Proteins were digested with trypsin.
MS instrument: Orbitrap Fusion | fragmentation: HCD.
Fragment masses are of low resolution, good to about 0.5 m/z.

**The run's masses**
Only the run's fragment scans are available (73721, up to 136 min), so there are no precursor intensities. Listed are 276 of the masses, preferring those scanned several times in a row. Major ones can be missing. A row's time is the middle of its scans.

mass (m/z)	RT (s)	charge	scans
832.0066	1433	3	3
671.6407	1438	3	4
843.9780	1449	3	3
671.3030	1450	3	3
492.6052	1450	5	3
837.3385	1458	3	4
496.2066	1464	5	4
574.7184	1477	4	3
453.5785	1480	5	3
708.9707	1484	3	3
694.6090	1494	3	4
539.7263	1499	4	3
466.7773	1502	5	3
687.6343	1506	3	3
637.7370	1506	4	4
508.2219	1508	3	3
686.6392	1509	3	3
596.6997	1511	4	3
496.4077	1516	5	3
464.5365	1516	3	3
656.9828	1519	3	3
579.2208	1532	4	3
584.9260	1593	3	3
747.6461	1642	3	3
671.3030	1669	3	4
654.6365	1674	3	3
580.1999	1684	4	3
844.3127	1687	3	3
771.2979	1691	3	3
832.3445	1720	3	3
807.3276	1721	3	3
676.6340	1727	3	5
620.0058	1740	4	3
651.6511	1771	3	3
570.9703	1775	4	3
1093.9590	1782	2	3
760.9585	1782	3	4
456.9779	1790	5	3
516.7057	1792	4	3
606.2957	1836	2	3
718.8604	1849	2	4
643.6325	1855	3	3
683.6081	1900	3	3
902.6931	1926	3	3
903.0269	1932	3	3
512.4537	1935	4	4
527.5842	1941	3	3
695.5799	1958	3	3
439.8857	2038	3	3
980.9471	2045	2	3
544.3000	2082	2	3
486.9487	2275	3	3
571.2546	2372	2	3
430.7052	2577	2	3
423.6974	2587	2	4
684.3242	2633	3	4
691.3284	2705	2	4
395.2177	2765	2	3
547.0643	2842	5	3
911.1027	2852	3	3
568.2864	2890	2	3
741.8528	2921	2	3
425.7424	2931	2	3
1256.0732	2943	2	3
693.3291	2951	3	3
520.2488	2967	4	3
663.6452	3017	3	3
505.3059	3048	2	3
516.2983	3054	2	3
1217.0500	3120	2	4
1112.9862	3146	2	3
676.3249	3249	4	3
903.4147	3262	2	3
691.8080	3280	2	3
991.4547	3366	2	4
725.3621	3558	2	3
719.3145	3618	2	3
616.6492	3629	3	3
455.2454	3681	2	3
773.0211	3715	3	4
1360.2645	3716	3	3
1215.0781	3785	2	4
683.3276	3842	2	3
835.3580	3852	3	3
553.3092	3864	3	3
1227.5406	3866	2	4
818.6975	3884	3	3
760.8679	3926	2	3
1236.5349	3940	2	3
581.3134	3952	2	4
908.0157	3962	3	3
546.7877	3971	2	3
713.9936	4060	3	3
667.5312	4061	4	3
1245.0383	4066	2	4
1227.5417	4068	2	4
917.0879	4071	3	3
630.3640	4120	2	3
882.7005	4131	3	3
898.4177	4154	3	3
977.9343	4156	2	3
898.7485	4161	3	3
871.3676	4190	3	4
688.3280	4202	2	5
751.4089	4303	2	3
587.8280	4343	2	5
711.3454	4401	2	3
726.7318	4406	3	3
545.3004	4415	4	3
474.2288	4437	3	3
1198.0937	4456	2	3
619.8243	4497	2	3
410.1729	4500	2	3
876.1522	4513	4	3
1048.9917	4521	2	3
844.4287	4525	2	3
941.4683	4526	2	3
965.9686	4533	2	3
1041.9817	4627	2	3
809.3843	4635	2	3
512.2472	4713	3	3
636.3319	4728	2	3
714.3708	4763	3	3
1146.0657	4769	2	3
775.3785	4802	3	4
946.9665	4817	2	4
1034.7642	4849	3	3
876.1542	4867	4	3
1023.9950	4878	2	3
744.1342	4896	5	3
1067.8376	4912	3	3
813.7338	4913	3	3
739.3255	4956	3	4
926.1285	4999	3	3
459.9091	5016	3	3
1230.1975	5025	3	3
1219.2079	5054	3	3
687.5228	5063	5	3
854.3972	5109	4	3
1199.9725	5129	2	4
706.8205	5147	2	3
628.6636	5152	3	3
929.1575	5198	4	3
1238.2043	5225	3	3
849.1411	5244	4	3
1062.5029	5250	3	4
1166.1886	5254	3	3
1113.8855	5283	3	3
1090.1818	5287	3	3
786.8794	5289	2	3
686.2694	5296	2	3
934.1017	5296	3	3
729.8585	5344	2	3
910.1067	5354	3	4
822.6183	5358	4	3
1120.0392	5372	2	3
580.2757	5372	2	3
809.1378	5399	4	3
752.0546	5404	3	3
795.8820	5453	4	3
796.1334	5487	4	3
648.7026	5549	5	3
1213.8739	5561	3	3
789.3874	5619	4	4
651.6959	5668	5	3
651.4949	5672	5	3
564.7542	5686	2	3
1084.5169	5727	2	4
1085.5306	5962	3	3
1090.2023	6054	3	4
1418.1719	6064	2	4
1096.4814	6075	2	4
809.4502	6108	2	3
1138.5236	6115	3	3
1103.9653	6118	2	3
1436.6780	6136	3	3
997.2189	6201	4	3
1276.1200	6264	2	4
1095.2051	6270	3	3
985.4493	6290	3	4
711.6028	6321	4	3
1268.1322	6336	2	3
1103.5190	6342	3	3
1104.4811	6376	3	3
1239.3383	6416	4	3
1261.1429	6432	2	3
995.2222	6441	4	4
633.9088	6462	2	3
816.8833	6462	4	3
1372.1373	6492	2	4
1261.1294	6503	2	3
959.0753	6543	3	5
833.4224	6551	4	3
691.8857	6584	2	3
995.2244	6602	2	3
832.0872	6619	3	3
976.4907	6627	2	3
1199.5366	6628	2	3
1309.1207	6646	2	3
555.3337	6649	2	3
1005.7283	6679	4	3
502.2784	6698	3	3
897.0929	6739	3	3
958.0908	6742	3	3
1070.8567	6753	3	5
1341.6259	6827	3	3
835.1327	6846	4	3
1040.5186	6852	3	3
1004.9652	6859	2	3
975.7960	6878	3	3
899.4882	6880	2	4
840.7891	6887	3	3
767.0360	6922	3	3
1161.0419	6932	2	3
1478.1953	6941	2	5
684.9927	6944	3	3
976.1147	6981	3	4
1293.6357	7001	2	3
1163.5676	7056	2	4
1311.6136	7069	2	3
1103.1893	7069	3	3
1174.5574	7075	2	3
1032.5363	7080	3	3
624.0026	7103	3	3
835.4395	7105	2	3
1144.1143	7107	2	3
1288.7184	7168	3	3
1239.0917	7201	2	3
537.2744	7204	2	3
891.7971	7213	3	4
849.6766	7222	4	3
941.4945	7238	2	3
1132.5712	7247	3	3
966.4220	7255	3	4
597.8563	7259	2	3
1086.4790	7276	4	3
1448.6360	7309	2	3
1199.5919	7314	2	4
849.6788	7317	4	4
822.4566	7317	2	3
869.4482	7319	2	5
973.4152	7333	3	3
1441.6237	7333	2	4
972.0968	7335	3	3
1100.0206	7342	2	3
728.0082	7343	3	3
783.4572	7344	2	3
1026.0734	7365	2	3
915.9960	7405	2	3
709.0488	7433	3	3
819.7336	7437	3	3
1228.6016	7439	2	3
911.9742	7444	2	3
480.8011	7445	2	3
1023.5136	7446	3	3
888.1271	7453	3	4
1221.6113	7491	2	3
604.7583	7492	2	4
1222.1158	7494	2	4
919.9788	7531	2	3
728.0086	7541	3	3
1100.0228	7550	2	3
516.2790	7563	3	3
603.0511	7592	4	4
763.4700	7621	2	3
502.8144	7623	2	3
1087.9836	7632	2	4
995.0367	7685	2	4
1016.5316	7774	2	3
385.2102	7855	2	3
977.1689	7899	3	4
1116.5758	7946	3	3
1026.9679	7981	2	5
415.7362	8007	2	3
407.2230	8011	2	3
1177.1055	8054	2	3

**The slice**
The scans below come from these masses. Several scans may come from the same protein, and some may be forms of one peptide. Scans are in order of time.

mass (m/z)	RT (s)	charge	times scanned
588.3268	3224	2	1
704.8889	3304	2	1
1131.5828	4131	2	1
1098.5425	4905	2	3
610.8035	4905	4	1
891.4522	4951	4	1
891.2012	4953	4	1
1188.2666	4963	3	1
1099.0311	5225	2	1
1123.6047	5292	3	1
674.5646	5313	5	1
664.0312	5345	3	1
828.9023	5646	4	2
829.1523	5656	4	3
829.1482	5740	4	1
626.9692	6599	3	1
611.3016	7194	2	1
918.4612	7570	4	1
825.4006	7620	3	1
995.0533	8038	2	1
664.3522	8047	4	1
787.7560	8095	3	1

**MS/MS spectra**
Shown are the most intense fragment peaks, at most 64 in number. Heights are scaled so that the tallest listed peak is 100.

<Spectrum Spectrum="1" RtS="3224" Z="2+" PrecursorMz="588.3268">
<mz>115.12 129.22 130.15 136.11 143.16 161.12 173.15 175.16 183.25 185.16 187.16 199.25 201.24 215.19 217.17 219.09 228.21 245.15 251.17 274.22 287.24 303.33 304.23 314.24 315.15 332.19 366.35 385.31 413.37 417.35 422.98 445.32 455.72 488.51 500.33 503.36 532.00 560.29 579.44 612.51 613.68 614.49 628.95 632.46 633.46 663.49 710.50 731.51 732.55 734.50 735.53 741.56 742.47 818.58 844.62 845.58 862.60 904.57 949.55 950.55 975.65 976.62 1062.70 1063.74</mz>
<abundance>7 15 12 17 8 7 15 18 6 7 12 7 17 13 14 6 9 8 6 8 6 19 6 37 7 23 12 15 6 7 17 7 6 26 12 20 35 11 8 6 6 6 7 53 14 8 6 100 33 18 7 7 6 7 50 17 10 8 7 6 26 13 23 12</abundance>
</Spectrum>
Peptide call: LSMIVEAEKR
Reliability: confident, 99%
Fragment ions: {"a_2": 173.15, "y_1": 175.16, "b_2-H2O": 183.25, "b_2": 201.24, "y_2": 303.33, "b_3-H2O": 314.24, "b_3": 332.19, "y_6^2": 366.35, "a_4": 417.35, "y_7^2": 422.98, "b_4": 445.32, "y_8^2": 488.51, "y_4": 503.36, "y_9^2": 532.00, "prec-H2O^2": 579.44, "y_5": 632.46, "y_5 13C": 633.46, "y_6": 731.51, "y_6 13C": 732.55, "y_7": 844.62, "y_7 13C": 845.58, "y_8": 975.65, "y_8 13C": 976.62, "y_9": 1062.70, "y_9 13C": 1063.74}

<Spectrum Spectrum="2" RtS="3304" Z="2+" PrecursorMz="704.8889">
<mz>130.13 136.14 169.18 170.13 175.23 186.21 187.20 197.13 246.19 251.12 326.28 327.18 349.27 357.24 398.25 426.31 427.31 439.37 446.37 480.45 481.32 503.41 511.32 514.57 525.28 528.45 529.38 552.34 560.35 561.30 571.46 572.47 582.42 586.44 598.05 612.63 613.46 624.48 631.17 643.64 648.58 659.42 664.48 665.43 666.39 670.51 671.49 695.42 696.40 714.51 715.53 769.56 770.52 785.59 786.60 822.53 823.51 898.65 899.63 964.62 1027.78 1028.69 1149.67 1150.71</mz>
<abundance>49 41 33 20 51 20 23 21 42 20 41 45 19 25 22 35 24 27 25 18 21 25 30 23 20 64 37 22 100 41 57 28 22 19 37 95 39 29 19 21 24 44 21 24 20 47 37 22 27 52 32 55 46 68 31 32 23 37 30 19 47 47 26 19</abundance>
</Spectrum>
Peptide call: GGAPVEIAWPQKR
Reliability: confident, 99%
Fragment ions: {"y_1": 175.23, "b_3": 186.21, "b_6": 511.32, "y_8^2": 514.57, "y_4": 528.45, "y_10^2": 612.63, "b_7": 624.48, "b_8": 695.42, "y_5": 714.51, "y_6": 785.59, "y_6 13C": 786.60, "y_7": 898.65, "y_8": 1027.78}

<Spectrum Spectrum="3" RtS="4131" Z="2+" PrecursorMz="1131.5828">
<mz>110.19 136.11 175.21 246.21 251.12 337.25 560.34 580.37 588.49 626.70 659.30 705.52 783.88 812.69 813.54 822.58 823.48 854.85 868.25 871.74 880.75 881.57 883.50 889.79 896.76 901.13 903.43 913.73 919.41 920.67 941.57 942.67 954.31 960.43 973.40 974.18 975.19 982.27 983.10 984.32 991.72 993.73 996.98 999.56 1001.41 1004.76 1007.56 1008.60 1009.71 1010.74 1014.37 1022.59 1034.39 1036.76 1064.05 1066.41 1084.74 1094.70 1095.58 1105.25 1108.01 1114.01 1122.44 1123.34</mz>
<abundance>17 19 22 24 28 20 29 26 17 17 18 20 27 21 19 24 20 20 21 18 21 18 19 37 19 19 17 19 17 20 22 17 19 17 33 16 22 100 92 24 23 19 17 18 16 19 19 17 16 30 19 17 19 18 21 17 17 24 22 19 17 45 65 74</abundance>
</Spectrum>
Peptide call: QLLNQVWGPNAVEHSHYLR picked at isotope +1
Reliability: probable, 85%
Not ruled out: QLLN[+0.9840]QVWGPNAVEHSHYLR, unlikely, 10%
Fragment ions for the leading candidate: {"immonium H": 110.19, "immonium Y": 136.11, "y_1": 175.21, "b_3-H2O": 337.25, "b_5-NH3": 580.37, "y_4": 588.49, "y_6": 812.69, "y_7": 941.57, "y_7 13C": 942.67, "y_16^2": 954.31, "y_17^2": 1010.74, "y_8-H2O": 1022.59, "b_9": 1036.76, "prec-H2O^2": 1122.44}

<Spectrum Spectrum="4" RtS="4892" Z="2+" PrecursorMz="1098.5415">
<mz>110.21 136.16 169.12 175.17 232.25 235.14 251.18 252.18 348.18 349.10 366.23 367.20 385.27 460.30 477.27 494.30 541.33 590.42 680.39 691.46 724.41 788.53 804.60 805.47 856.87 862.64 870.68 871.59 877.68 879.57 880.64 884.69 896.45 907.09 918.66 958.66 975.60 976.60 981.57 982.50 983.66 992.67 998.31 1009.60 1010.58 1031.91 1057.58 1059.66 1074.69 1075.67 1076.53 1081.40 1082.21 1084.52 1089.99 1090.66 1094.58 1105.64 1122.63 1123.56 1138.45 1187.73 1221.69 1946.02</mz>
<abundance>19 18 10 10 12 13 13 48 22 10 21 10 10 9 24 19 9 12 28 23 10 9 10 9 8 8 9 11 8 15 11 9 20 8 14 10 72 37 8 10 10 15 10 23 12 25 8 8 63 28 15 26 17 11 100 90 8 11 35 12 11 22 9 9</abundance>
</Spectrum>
Peptide call: HNNQGESELIVGNLTLNMGR
Reliability: confident, 99%
Fragment ions: {"y_1": 175.17, "y_2": 232.25, "b_2-NH3": 235.14, "b_2": 252.18, "b_3-H2O": 348.18, "b_3": 366.23, "y_4-NH3": 460.30, "y_4 or b_4-NH3": 477.27, "b_4": 494.30, "y_5": 590.42, "b_6": 680.39, "y_6": 691.46, "y_7": 804.60, "b_8": 896.45, "y_17-H2O^2": 907.09, "y_8": 918.66, "y_9-NH3": 958.66, "y_9": 975.60, "y_9 13C": 976.60, "a_9": 981.57, "b_9": 1009.60, "b_9 13C": 1010.58, "y_10-NH3": 1057.58, "y_10": 1074.69, "y_10 13C": 1075.67, "prec-H2O^2": 1089.99, "a_10": 1094.58, "b_10-NH3": 1105.64, "b_10": 1122.63, "b_10 13C": 1123.56, "y_11": 1187.73, "b_11": 1221.69}

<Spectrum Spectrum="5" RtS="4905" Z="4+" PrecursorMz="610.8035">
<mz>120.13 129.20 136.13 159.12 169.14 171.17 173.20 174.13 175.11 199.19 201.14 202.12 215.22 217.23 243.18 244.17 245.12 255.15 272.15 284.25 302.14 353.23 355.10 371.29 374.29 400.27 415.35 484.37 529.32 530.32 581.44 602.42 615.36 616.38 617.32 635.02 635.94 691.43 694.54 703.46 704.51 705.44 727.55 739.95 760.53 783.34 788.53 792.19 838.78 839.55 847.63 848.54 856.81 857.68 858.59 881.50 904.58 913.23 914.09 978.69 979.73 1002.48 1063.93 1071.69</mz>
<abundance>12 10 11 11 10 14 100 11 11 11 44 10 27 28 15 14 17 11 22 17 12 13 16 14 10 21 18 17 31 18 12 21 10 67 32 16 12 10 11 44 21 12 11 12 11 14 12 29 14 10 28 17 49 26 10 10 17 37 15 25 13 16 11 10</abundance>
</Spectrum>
Peptide call: SIIGLMIESNIHEGNQSSEQPR picked at isotope +1
Reliability: likely, 65%
Not ruled out: SIIGLMIESN[+0.9840]IHEGNQSSEQPR, unlikely, 20%
Fragment ions for the leading candidate: {"a_2": 173.20, "b_2": 201.14, "y_2-NH3": 255.15, "y_2": 272.15, "b_4-H2O": 353.23, "b_4": 371.29, "y_3": 400.27, "b_5": 484.37, "y_4": 529.32, "b_6": 615.36, "y_5": 616.38, "y_5 13C": 617.32, "y_11^2": 635.02, "y_12^2": 691.43, "y_6": 703.46, "y_6 13C": 704.51, "y_14^2": 792.19, "y_15^2": 856.81, "y_16^2": 913.23, "y_17^2": 978.69, "y_9": 1002.48}

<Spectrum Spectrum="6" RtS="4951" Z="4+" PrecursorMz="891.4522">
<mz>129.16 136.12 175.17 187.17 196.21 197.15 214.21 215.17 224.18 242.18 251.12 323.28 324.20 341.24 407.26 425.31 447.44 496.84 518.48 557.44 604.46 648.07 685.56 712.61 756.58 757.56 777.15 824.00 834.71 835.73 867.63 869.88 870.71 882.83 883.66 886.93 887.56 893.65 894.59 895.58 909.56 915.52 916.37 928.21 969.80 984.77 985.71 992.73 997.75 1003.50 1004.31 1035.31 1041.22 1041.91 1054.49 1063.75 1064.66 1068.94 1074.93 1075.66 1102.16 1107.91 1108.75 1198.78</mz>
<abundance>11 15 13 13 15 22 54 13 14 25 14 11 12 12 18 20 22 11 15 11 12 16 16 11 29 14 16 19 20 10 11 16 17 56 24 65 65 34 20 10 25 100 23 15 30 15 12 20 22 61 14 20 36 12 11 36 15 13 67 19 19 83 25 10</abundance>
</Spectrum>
Peptide call: QIVTLTYPHIGNVGTNDADEESSQVHAQGLVIR picked at isotope +1
Reliability: likely, 65%
Not ruled out: QIVTLTYPHIGNVGTN[+0.9840]DADEESSQVHAQGLVIR, unlikely, 10%; QIVTLTYPHIGN[+0.9840]VGTNDADEESSQVHAQGLVIR, unlikely, 5%
Fragment ions for the leading candidate: {"immonium Y": 136.12, "y_1": 175.17, "a_2": 214.21, "b_2": 242.18, "b_3-H2O": 323.28, "b_3": 341.24, "b_4-NH3": 425.31, "y_8^2": 447.44, "y_5": 557.44, "y_11^2": 604.46, "y_12^2": 648.07, "y_6": 685.56, "y_13^2": 712.61, "y_7": 756.58, "y_7 13C": 757.56, "y_14^2": 777.15, "y_15^2": 834.71, "y_16^2": 869.88, "y_25^3": 882.83, "prec-H2O^4": 886.93, "y_8": 893.65, "y_8 13C": 894.59, "y_26^3": 915.52, "y_27^3": 969.80, "y_18^2": 984.77, "y_9": 992.73, "y_28^3": 1003.50, "y_19^2": 1035.31, "y_29^3": 1041.22, "y_20^2": 1063.75, "y_30^3": 1074.93, "y_31^3": 1107.91, "y_23^2": 1198.78}

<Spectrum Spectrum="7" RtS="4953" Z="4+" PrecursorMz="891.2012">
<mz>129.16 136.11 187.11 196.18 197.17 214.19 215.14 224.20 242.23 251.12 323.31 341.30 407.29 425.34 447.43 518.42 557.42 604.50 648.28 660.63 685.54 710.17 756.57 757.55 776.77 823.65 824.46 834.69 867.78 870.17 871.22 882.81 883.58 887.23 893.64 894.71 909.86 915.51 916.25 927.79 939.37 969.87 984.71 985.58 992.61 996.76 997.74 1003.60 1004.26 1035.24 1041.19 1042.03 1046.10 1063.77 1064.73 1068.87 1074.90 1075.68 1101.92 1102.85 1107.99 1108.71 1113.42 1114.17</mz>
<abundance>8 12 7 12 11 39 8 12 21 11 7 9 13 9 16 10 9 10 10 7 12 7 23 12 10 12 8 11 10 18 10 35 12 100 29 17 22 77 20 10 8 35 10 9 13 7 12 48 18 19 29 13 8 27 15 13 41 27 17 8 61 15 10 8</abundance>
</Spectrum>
Peptide call: QIVTLTYPHIGNVGTNDADEESSQVHAQGLVIR
Reliability: confident, 99%
Fragment ions: {"immonium Y": 136.11, "a_2": 214.19, "b_2-H2O": 224.20, "b_2": 242.23, "b_3-H2O": 323.31, "b_3": 341.30, "b_4-NH3": 425.34, "y_8^2": 447.43, "y_5": 557.42, "y_11^2": 604.50, "y_6": 685.54, "y_7": 756.57, "y_7 13C": 757.55, "y_15^2": 834.69, "y_16^2": 870.17, "y_25^3": 882.81, "y_8": 893.64, "y_8 13C": 894.71, "y_26^3": 915.51, "y_17^2": 927.79, "y_27^3": 969.87, "y_18^2": 984.71, "y_9": 992.61, "y_28^3": 1003.60, "y_19^2": 1035.24, "y_29^3": 1041.19, "y_20^2": 1063.77, "y_30^3": 1074.90, "y_31^3": 1107.99, "y_21^2": 1113.42}

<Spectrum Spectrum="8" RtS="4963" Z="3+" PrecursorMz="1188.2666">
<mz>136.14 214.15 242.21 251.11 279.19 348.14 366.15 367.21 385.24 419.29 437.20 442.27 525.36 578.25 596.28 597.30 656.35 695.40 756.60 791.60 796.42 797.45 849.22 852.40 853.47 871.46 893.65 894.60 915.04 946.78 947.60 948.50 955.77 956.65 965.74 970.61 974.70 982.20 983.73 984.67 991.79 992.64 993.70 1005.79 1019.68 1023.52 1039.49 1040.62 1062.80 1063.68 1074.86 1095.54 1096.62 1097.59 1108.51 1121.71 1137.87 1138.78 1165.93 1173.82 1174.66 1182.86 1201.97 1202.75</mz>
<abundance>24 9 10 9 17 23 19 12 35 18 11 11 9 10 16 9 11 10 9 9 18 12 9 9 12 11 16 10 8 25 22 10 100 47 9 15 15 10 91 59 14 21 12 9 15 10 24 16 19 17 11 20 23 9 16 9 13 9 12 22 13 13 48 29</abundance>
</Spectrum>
Peptide call: QIVTLTYPHIGNVGTNDADEESSQVHAQGLVIR picked at isotope +1
Reliability: unlikely, 35%
Not ruled out: QIVTLTYPHIGNVGTNDADEESSQ[+0.9840]VHAQGLVIR, unlikely, 5%; QIVTLTYPHIGN[+0.9840]VGTNDADEESSQVHAQGLVIR, unlikely, 5%; QIVTLTYPHIGNVGTN[+0.9840]DADEESSQVHAQGLVIR, unlikely, 5%
Fragment ions for the leading candidate: {"immonium Y": 136.14, "a_2": 214.15, "b_2": 242.21, "y_5^2": 279.19, "b_4": 442.27, "b_6": 656.35, "y_7": 756.60, "y_8": 893.65, "y_8 13C": 894.60, "y_9": 992.64, "y_9 13C": 993.70, "b_19^2": 1005.79, "y_30^3": 1074.86}

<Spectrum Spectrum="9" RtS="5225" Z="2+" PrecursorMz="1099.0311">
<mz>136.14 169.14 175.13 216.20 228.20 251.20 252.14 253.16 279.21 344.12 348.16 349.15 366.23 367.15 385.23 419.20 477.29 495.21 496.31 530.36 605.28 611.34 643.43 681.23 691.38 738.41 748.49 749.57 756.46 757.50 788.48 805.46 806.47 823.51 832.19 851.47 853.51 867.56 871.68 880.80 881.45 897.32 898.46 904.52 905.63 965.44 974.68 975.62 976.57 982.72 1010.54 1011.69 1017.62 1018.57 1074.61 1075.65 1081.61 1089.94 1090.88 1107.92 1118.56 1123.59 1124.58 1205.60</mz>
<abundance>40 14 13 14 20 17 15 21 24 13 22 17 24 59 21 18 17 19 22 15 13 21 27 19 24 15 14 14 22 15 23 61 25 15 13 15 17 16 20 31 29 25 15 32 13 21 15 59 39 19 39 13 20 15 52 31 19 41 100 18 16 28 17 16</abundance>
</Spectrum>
Peptide call: HNN[+0.9840]QGESELIVGNLTLNMGR
Reliability: possible, 45%
Not ruled out: HN[+0.9840]NQGESELIVGNLTLNMGR, unlikely, 35%; HNNQ[+0.9840]GESELIVGNLTLNMGR, unlikely, 15%
Fragment ions for the leading candidate: {"y_1": 175.13, "b_2": 252.14, "b_3": 367.15, "y_4": 477.29, "b_4": 495.21, "b_6": 681.23, "y_6": 691.38, "y_15^2": 823.51, "b_8": 897.32, "b_8 13C": 898.46, "y_9": 975.62, "y_9 13C": 976.57, "b_9": 1010.54, "b_9 13C": 1011.69, "y_10": 1074.61, "y_10 13C": 1075.65, "prec-H2O^2": 1089.94, "prec-NH3^2": 1090.88, "b_10": 1123.59, "b_10 13C": 1124.58, "b_11-NH3": 1205.60}

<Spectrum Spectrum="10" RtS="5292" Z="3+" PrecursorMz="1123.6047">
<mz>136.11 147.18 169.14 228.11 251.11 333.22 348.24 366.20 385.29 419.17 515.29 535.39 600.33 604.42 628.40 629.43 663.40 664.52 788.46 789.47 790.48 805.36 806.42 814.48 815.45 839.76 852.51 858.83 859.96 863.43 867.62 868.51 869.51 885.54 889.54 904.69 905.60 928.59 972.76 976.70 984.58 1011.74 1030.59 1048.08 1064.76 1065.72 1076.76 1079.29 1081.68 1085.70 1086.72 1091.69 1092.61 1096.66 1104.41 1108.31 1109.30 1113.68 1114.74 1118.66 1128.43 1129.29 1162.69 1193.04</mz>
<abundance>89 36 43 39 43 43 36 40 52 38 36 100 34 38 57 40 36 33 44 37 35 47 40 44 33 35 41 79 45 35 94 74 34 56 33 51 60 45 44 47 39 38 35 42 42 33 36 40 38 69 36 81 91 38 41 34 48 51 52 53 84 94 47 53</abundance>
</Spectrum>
Peptide call: GKTDLISVAVEPTDSPVIAQ[+0.9840]ALAGEEIKPGPHK
Reliability: possible, 60%
Not ruled out: GKTDLISVAVEPTDSPVIAQALAGEEIKPGPHK picked at isotope +1, unlikely, 15%
Fragment ions for the leading candidate: {"y_1": 147.18, "b_5": 515.29, "y_5": 535.39, "b_6": 628.40, "y_6": 663.40, "b_8": 814.48, "b_9": 885.54, "y_8": 905.60, "y_18^2": 928.59, "b_10": 984.58, "y_10": 1091.69, "b_22^2": 1104.41, "b_11": 1113.68, "y_11": 1162.69, "y_23^2": 1193.04}

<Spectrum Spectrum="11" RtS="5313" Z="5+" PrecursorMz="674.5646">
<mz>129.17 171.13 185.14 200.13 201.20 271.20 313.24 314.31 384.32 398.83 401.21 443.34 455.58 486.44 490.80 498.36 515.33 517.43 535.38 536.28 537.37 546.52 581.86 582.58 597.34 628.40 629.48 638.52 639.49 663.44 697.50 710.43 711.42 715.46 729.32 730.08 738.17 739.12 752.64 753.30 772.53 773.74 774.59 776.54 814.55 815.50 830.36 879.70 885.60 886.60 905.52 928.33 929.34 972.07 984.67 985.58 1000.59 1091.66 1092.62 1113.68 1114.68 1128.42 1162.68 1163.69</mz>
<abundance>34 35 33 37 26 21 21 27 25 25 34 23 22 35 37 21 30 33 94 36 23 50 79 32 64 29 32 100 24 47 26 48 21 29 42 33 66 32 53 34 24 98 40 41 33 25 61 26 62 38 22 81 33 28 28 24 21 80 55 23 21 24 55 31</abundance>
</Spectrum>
Peptide call: GKTDLISVAVEPTDSPVIAQ[+0.9840]ALAGEEIKPGPHK
Reliability: probable, 90%
Fragment ions: {"y_1-H2O": 129.17, "b_4-H2O": 384.32, "b_9^2": 443.34, "b_5-NH3": 498.36, "b_5": 515.33, "y_5": 535.38, "y_5 13C": 536.28, "y_10^2": 546.52, "y_11^2": 581.86, "b_6": 628.40, "y_12^2": 638.52, "y_6": 663.44, "b_7-H2O": 697.50, "b_7": 715.46, "y_7": 776.54, "b_8": 814.55, "y_16^2": 830.36, "b_9": 885.60, "b_9 13C": 886.60, "y_8": 905.52, "y_19^2": 972.07, "b_10": 984.67, "y_10": 1091.66, "y_10 13C": 1092.62, "b_11": 1113.68, "y_11": 1162.68, "y_11 13C": 1163.69}

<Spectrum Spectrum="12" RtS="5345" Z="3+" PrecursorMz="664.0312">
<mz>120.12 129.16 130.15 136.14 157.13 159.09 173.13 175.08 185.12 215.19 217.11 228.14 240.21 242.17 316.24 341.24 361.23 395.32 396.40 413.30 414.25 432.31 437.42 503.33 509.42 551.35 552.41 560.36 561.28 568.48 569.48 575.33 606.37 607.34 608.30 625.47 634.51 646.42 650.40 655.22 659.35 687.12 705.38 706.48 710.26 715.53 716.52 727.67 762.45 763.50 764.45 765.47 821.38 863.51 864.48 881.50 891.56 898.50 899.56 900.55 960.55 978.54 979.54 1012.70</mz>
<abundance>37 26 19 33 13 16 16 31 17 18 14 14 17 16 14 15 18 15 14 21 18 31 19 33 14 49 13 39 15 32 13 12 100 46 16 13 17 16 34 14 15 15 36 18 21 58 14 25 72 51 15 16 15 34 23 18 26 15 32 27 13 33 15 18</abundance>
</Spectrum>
Peptide call: KVLNIFPSIDTGVCAASVR
Reliability: probable, 90%
Fragment ions: {"immonium F": 120.12, "y_1-H2O": 157.13, "y_1": 175.08, "b_2 or b_4^2": 228.14, "b_3": 341.24, "y_3": 361.23, "y_4": 432.31, "b_4-H2O": 437.42, "y_5": 503.33, "b_5": 568.48, "b_5 13C": 569.48, "y_6": 606.37, "y_6 13C": 607.34, "b_12-H2O^2": 634.51, "y_7": 705.38, "y_7 13C": 706.48, "b_6": 715.53, "b_6 13C": 716.52, "y_8": 762.45, "y_9": 863.51, "y_9 13C": 864.48, "b_8": 899.56, "y_10-H2O": 960.55, "y_10": 978.54, "y_10 13C": 979.54, "b_9": 1012.70}

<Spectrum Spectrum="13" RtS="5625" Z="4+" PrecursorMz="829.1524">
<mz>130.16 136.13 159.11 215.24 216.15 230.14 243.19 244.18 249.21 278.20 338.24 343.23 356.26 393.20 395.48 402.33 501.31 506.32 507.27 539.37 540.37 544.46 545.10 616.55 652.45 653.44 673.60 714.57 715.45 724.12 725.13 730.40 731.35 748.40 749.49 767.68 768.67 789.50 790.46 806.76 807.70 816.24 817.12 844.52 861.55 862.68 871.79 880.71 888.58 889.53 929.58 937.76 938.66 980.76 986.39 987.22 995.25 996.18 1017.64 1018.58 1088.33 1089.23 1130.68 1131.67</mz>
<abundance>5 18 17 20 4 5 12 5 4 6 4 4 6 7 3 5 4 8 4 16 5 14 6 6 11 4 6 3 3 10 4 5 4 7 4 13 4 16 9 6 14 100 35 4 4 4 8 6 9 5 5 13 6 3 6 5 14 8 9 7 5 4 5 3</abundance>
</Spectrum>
Peptide call: EILYNDIYNWDNEPSTNTLEVHIHNLR picked at isotope +1
Reliability: possible, 55%
Not ruled out: EILYNDIYNWDNEPSTN[+0.9840]TLEVHIHNLR, unlikely, 15%; EILYNDIYNWDN[+0.9840]EPSTNTLEVHIHNLR, unlikely, 10%; EILYNDIYN[+0.9840]WDNEPSTNTLEVHIHNLR, unlikely, 5%
Fragment ions for the leading candidate: {"immonium Y": 136.13, "immonium W": 159.11, "a_2": 215.24, "b_2": 243.19, "b_3-H2O": 338.24, "b_3": 356.26, "y_3": 402.33, "b_4-H2O": 501.31, "y_13-H2O^3 or y_13-NH3^3": 506.32, "y_4": 539.37, "y_4 13C": 540.37, "y_14^3": 544.46, "y_5": 652.45, "y_5 13C": 653.44, "y_12^2": 724.12, "b_6-H2O": 730.40, "b_6": 748.40, "b_6 13C": 749.49, "y_13^2": 767.68, "y_6": 789.50, "y_6 13C": 790.46, "y_14^2": 816.24, "b_7-NH3": 844.52, "b_7": 861.55, "y_15^2": 880.71, "y_7": 888.58, "y_7 13C": 889.53, "y_16^2": 937.76, "y_17^2": 995.25, "y_8": 1017.64, "y_8 13C": 1018.58, "y_18^2": 1088.33, "y_9": 1130.68, "y_9 13C": 1131.67}

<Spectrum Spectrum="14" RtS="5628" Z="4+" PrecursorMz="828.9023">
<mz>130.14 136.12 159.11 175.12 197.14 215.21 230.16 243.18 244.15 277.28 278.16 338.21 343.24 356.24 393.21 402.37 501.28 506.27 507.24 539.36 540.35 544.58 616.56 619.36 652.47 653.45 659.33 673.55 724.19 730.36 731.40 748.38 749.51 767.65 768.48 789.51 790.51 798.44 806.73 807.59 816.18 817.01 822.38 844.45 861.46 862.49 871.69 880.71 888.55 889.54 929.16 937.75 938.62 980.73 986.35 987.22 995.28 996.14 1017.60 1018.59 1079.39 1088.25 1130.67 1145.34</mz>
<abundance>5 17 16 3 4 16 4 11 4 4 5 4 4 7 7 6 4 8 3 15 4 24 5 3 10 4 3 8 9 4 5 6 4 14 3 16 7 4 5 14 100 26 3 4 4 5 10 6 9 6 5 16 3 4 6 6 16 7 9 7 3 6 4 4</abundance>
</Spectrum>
Peptide call: EILYNDIYNWDNEPSTNTLEVHIHNLR
Reliability: confident, 99%
Fragment ions: {"immonium Y": 136.12, "immonium W": 159.11, "y_1": 175.12, "a_2": 215.21, "b_2": 243.18, "b_3-H2O": 338.21, "b_3": 356.24, "y_3": 402.37, "b_4-H2O": 501.28, "y_13-H2O^3 or y_13-NH3^3": 506.27, "y_4": 539.36, "y_4 13C": 540.35, "y_14^3": 544.58, "y_5": 652.47, "y_5 13C": 653.45, "y_11^2": 673.55, "y_12^2": 724.19, "b_6-H2O": 730.36, "b_6-NH3": 731.40, "b_6": 748.38, "y_13^2": 767.65, "y_6": 789.51, "y_6 13C": 790.51, "y_14^2": 816.18, "b_7-NH3": 844.45, "b_7": 861.46, "y_15-H2O^2": 871.69, "y_15^2": 880.71, "y_7": 888.55, "y_7 13C": 889.54, "y_16^2": 937.75, "y_17^2": 995.28, "y_8": 1017.60, "y_8 13C": 1018.59, "y_18^2": 1088.25, "y_9": 1130.67}

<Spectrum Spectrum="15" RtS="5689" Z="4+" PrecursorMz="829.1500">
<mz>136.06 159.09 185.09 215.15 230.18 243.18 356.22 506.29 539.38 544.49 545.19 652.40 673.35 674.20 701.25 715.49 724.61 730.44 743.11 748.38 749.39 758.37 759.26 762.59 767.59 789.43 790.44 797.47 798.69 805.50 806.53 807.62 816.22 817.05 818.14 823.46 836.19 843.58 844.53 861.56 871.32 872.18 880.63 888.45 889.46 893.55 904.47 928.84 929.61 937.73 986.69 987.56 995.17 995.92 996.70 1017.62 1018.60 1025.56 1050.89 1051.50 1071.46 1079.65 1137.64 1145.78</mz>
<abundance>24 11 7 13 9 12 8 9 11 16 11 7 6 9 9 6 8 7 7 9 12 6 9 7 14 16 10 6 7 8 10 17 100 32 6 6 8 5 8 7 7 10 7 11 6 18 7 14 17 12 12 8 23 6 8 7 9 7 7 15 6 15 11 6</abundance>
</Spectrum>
Peptide call: EILYNDIYN[+0.9840]WDNEPSTNTLEVHIHNLR
Reliability: possible, 40%
Not ruled out: EILYNDIYNWDN[+0.9840]EPSTNTLEVHIHNLR, unlikely, 25%; EILYNDIYNWDNEPSTN[+0.9840]TLEVHIHNLR, unlikely, 15%; EILYNDIYNWDNEPSTNTLEVHIHNLR picked at isotope +1, unlikely, 10%
Fragment ions for the leading candidate: {"immonium Y": 136.06, "immonium W": 159.09, "a_2": 215.15, "b_2": 243.18, "b_3": 356.22, "y_4": 539.38, "y_14^3": 544.49, "y_5": 652.40, "y_11^2": 673.35, "b_6-H2O": 730.44, "b_6": 748.38, "y_13^2": 767.59, "y_6": 789.43, "y_6 13C": 790.44, "y_14^2": 816.22, "b_7-H2O": 843.58, "b_7": 861.56, "y_15^2": 880.63, "y_7": 888.45, "y_7 13C": 889.46, "y_16^2": 937.73, "y_17^2": 995.17, "y_8": 1017.62, "y_19^2": 1145.78}

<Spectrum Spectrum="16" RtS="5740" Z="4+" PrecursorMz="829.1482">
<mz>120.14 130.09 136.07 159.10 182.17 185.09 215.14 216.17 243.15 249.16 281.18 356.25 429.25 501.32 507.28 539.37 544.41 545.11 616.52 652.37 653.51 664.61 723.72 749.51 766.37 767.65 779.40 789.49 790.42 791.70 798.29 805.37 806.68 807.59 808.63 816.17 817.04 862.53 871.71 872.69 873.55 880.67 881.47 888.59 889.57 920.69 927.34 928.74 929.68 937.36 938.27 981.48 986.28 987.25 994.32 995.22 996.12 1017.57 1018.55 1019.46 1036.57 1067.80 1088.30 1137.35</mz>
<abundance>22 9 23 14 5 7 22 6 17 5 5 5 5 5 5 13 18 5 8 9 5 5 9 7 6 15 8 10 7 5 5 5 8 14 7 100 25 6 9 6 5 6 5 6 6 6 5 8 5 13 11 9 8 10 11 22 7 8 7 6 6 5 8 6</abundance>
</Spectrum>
Compared with scan 14, this peptide measures about 0.98 Da heavier. Shared peaks include scan 14's y_8, y_13^2, y_14^2, y_14^3, y_15^2, y_16^2, y_17^2 and y_18^2.
Peptide call: EILYN[+0.9840]DIYNWDNEPSTNTLEVHIHNLR
Reliability: probable, 85%
Not ruled out: EILYNDIYN[+0.9840]WDNEPSTNTLEVHIHNLR, unlikely, 5%
Fragment ions for the leading candidate: {"immonium Y": 136.07, "immonium W": 159.10, "a_2": 215.14, "b_2": 243.15, "b_3": 356.25, "b_4-H2O": 501.32, "y_4": 539.37, "y_14^3": 544.41, "y_5": 652.37, "y_5 13C": 653.51, "b_6": 749.51, "y_13^2": 767.65, "y_6": 789.49, "y_14^2": 816.17, "b_7": 862.53, "y_15^2": 880.67, "y_7": 888.59, "y_16-H2O^2": 928.74, "y_16^2": 937.36, "y_17^2": 995.22, "y_8": 1017.57, "y_18^2": 1088.30}

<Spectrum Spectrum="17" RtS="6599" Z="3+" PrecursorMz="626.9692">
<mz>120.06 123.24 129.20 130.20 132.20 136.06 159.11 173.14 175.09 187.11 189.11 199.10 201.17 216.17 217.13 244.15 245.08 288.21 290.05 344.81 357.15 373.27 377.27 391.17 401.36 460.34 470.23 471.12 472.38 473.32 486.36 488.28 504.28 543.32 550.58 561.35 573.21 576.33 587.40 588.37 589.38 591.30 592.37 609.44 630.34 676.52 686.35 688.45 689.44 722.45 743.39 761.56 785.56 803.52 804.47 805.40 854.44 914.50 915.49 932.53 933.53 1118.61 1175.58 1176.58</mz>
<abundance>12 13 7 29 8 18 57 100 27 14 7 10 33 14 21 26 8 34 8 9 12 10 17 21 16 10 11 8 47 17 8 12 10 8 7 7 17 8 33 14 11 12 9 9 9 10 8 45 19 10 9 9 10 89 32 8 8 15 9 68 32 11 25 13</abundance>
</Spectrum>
Peptide call: SITDACIGWEDTDALLR
Reliability: probable, 90%
Fragment ions: {"immonium W": 159.11, "a_2": 173.14, "y_1": 175.09, "b_2": 201.17, "y_2": 288.21, "y_6^2": 344.81, "y_3": 401.36, "b_5-H2O": 470.23, "y_4": 472.38, "y_4 13C": 473.32, "b_5": 488.28, "b_6-H2O": 573.21, "y_5": 587.40, "b_6": 591.30, "b_7-H2O": 686.35, "y_6": 688.45, "y_6 13C": 689.44, "b_8-H2O": 743.39, "y_7": 803.52, "y_7 13C": 804.47, "y_8-H2O": 914.50, "y_8-H2O 13C": 915.49, "y_8": 932.53, "y_8 13C": 933.53, "y_9": 1118.61, "y_10": 1175.58, "y_10 13C": 1176.58}

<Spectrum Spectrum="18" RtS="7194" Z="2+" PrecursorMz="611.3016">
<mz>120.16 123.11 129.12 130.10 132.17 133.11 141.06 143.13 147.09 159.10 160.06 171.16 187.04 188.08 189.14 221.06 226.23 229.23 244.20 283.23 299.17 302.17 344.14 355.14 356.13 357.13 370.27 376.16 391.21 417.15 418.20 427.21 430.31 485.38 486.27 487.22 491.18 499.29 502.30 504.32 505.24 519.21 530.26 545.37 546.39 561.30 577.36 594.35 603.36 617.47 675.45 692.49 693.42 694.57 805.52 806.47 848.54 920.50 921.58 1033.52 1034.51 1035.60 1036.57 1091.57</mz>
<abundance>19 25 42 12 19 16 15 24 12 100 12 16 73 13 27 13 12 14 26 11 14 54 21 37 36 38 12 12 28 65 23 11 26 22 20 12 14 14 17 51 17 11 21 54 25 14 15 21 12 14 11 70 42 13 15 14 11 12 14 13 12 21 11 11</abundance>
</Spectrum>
Peptide call: DADDLFDKLGI
Reliability: confident, 99%
Fragment ions: {"immonium F": 120.16, "y_1": 132.17, "a_2": 159.10, "y_2-H2O": 171.16, "b_2": 187.04, "y_2": 189.14, "b_3 or y_3": 302.17, "b_4": 417.15, "b_4 13C": 418.20, "y_4": 430.31, "b_5": 530.26, "y_5": 545.37, "y_5 13C": 546.39, "y_6-NH3": 675.45, "y_6": 692.49, "y_7": 805.52, "y_8": 920.50, "b_9": 1033.52, "y_9": 1035.60, "y_9 13C": 1036.57}

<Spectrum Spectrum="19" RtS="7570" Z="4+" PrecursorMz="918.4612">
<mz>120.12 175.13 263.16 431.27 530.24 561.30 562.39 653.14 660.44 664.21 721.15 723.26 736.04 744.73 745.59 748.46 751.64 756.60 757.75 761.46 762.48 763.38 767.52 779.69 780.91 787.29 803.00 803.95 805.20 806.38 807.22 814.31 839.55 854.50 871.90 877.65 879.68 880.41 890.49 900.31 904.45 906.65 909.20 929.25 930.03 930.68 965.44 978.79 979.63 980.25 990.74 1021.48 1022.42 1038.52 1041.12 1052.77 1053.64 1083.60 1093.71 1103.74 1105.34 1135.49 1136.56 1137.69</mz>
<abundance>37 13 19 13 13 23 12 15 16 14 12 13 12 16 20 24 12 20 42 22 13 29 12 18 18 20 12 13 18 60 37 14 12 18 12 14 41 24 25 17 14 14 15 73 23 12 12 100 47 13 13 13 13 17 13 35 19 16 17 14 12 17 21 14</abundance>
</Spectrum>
Peptide call: GIN[+0.9840]LLHELVQAHYPGDVVFTTAASDMETVSEAVR
Reliability: possible, 50%
Not ruled out: GINLLHELVQAHYPGDVVFTTAASDMETVSEAVR picked at isotope +1, unlikely, 35%
Fragment ions for the leading candidate: {"immonium F": 120.12, "y_1": 175.13, "y_5": 561.30, "y_6": 660.44, "b_12^2": 664.21, "b_20^3": 736.04, "b_13^2": 745.59, "y_7": 761.46, "y_7 13C": 762.48, "y_8": 890.49, "b_17^2": 929.25, "b_18^2": 978.79, "b_9": 990.74, "y_9": 1021.48, "b_19^2": 1052.77, "y_10": 1136.56, "y_10 13C": 1137.69}

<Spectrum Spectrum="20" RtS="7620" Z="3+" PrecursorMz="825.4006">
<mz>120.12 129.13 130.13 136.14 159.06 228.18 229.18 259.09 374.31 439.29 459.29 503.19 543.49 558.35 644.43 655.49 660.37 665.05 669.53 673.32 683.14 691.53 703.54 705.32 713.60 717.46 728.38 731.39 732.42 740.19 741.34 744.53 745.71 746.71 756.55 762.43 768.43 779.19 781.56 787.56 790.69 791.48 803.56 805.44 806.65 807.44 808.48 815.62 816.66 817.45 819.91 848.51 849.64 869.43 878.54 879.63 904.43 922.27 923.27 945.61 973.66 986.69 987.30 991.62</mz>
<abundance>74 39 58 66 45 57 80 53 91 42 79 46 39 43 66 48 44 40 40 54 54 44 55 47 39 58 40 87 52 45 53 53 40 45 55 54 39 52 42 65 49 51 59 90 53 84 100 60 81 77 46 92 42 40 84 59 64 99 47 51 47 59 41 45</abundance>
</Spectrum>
Peptide call: [-17.0265]-QYVEEFDGNIASFIFSGKPGTGK
Reliability: confident, 99%
Fragment ions: {"immonium F": 120.12, "y_1-H2O": 129.13, "immonium Y": 136.14, "b_3": 374.31, "y_5": 459.29, "b_4": 503.19, "y_7": 644.43, "y_8": 731.39, "y_8 13C": 732.42, "y_15^2": 762.43, "y_17^2": 848.51, "y_9": 878.54, "y_9 13C": 879.63, "y_18^2": 922.27, "y_19^2": 986.69, "y_10": 991.62}

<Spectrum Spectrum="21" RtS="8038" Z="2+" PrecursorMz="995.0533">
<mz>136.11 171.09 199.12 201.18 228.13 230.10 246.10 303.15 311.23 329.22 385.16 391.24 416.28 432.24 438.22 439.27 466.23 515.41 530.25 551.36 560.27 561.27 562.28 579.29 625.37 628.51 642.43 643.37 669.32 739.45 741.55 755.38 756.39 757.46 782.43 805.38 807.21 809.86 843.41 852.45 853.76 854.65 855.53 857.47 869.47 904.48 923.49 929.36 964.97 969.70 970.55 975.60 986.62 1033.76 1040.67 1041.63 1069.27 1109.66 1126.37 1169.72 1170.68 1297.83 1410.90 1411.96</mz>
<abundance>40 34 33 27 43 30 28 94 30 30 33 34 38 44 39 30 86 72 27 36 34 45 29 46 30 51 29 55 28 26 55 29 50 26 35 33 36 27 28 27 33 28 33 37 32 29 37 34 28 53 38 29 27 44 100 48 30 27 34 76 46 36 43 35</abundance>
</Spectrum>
Peptide call: STNYILQEADLLIVLGAR
Reliability: confident, 99%
Fragment ions: {"immonium Y": 136.11, "b_2-H2O": 171.09, "y_2-H2O": 228.13, "y_2": 246.10, "b_3 or y_3": 303.15, "y_4": 416.28, "a_4": 438.22, "b_4": 466.23, "y_5": 515.41, "a_5": 551.36, "b_5-H2O": 561.27, "b_5": 579.29, "y_6": 628.51, "y_7": 741.55, "y_8": 854.65, "y_9": 969.70, "y_9 13C": 970.55, "y_10": 1040.67, "y_10 13C": 1041.63, "y_11": 1169.72, "y_11 13C": 1170.68, "y_12": 1297.83, "y_13": 1410.90, "y_13 13C": 1411.96}

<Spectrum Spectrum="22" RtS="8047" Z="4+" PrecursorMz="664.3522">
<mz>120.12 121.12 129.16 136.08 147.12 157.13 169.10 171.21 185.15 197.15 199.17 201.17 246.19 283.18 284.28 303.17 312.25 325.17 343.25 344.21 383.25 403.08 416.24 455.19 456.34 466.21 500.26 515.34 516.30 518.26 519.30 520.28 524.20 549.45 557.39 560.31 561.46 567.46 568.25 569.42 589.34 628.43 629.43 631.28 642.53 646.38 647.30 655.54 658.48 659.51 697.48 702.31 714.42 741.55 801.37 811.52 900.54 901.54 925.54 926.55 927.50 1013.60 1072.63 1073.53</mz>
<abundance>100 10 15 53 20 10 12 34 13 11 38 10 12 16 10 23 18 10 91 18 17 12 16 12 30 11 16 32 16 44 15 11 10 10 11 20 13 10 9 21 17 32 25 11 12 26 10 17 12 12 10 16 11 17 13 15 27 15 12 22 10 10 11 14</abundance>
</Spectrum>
Peptide call: VVIAPSFADIFYGNSFN[+0.9840]NQLLPVK
Reliability: possible, 40%
Not ruled out: VVIAPSFADIFYGN[+0.9840]SFNNQLLPVK, possible, 40%; VVIAPSFADIFYGNSFNNQLLPVK picked at isotope +1, unlikely, 10%
Fragment ions for the leading candidate: {"immonium F": 120.12, "y_1-H2O": 129.16, "immonium Y": 136.08, "y_1": 147.12, "a_2": 171.21, "b_2": 199.17, "y_2": 246.19, "b_3": 312.25, "y_3": 343.25, "b_4": 383.25, "y_4": 456.34, "b_6": 567.46, "y_5": 569.42, "y_6": 697.48, "b_7": 714.42, "y_7": 811.52, "b_9": 900.54, "b_9 13C": 901.54, "y_8": 926.55, "y_8 13C": 927.50, "b_10": 1013.60, "y_9": 1073.53}

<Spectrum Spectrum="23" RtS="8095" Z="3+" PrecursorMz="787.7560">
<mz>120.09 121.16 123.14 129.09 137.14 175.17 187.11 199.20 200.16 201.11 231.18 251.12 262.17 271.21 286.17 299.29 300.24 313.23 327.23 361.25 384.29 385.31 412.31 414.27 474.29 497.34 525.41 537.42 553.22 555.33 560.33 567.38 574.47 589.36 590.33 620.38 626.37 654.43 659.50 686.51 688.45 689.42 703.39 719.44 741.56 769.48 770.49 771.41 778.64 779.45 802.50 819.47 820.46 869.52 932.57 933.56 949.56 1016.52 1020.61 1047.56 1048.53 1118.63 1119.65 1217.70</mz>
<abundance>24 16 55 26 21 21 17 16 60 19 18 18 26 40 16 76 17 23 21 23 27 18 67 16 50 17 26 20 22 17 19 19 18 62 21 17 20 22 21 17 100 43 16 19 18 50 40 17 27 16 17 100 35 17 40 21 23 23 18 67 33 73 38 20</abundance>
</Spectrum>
Peptide call: GAAVIIESQFQVADLMVDLVSR
Reliability: confident, 99%
Fragment ions: {"immonium F": 120.09, "b_2": 129.09, "y_1": 175.17, "b_3": 200.16, "y_2": 262.17, "a_4": 271.21, "b_4": 299.29, "y_3": 361.25, "a_5": 384.29, "b_5": 412.31, "y_4": 474.29, "a_6": 497.34, "b_6": 525.41, "y_5": 589.36, "y_5 13C": 590.33, "b_7": 654.43, "y_6": 688.45, "y_6 13C": 689.42, "b_8": 741.56, "y_7": 819.47, "y_7 13C": 820.46, "b_9": 869.52, "y_8": 932.57, "y_8 13C": 933.56, "b_10": 1016.52, "y_9": 1047.56, "y_9 13C": 1048.53, "y_10": 1118.63, "y_10 13C": 1119.65, "y_11": 1217.70}

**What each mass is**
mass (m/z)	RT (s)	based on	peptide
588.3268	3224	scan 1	LSMIVEAEKR
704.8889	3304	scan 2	GGAPVEIAWPQKR
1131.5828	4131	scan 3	QLLNQVWGPNAVEHSHYLR picked at isotope +1
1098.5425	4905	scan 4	HNNQGESELIVGNLTLNMGR
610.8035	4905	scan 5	SIIGLMIESNIHEGNQSSEQPR picked at isotope +1 (modification uncertain)
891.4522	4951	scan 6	QIVTLTYPHIGNVGTNDADEESSQVHAQGLVIR picked at isotope +1 (modification uncertain)
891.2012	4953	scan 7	QIVTLTYPHIGNVGTNDADEESSQVHAQGLVIR
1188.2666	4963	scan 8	QIVTLTYPHIGNVGTNDADEESSQVHAQGLVIR picked at isotope +1 (only a guess)
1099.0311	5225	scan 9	HNN[+0.9840]QGESELIVGNLTLNMGR (site uncertain)
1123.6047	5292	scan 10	GKTDLISVAVEPTDSPVIAQ[+0.9840]ALAGEEIKPGPHK (uncertain)
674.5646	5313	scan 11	GKTDLISVAVEPTDSPVIAQ[+0.9840]ALAGEEIKPGPHK
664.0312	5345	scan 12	KVLNIFPSIDTGVCAASVR
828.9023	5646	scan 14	EILYNDIYNWDNEPSTNTLEVHIHNLR
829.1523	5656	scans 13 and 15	EILYNDIYNWDNEPSTNTLEVHIHNLR picked at isotope +1 (modification uncertain)
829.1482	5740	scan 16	EILYN[+0.9840]DIYNWDNEPSTNTLEVHIHNLR (site uncertain)
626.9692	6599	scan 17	SITDACIGWEDTDALLR
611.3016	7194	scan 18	DADDLFDKLGI
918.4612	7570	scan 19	GIN[+0.9840]LLHELVQAHYPGDVVFTTAASDMETVSEAVR (uncertain)
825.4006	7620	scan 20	[-17.0265]-QYVEEFDGNIASFIFSGKPGTGK
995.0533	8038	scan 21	STNYILQEADLLIVLGAR
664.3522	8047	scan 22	VVIAPSFADIFYGNSFN[+0.9840]NQLLPVK (modification uncertain)
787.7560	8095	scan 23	GAAVIIESQFQVADLMVDLVSR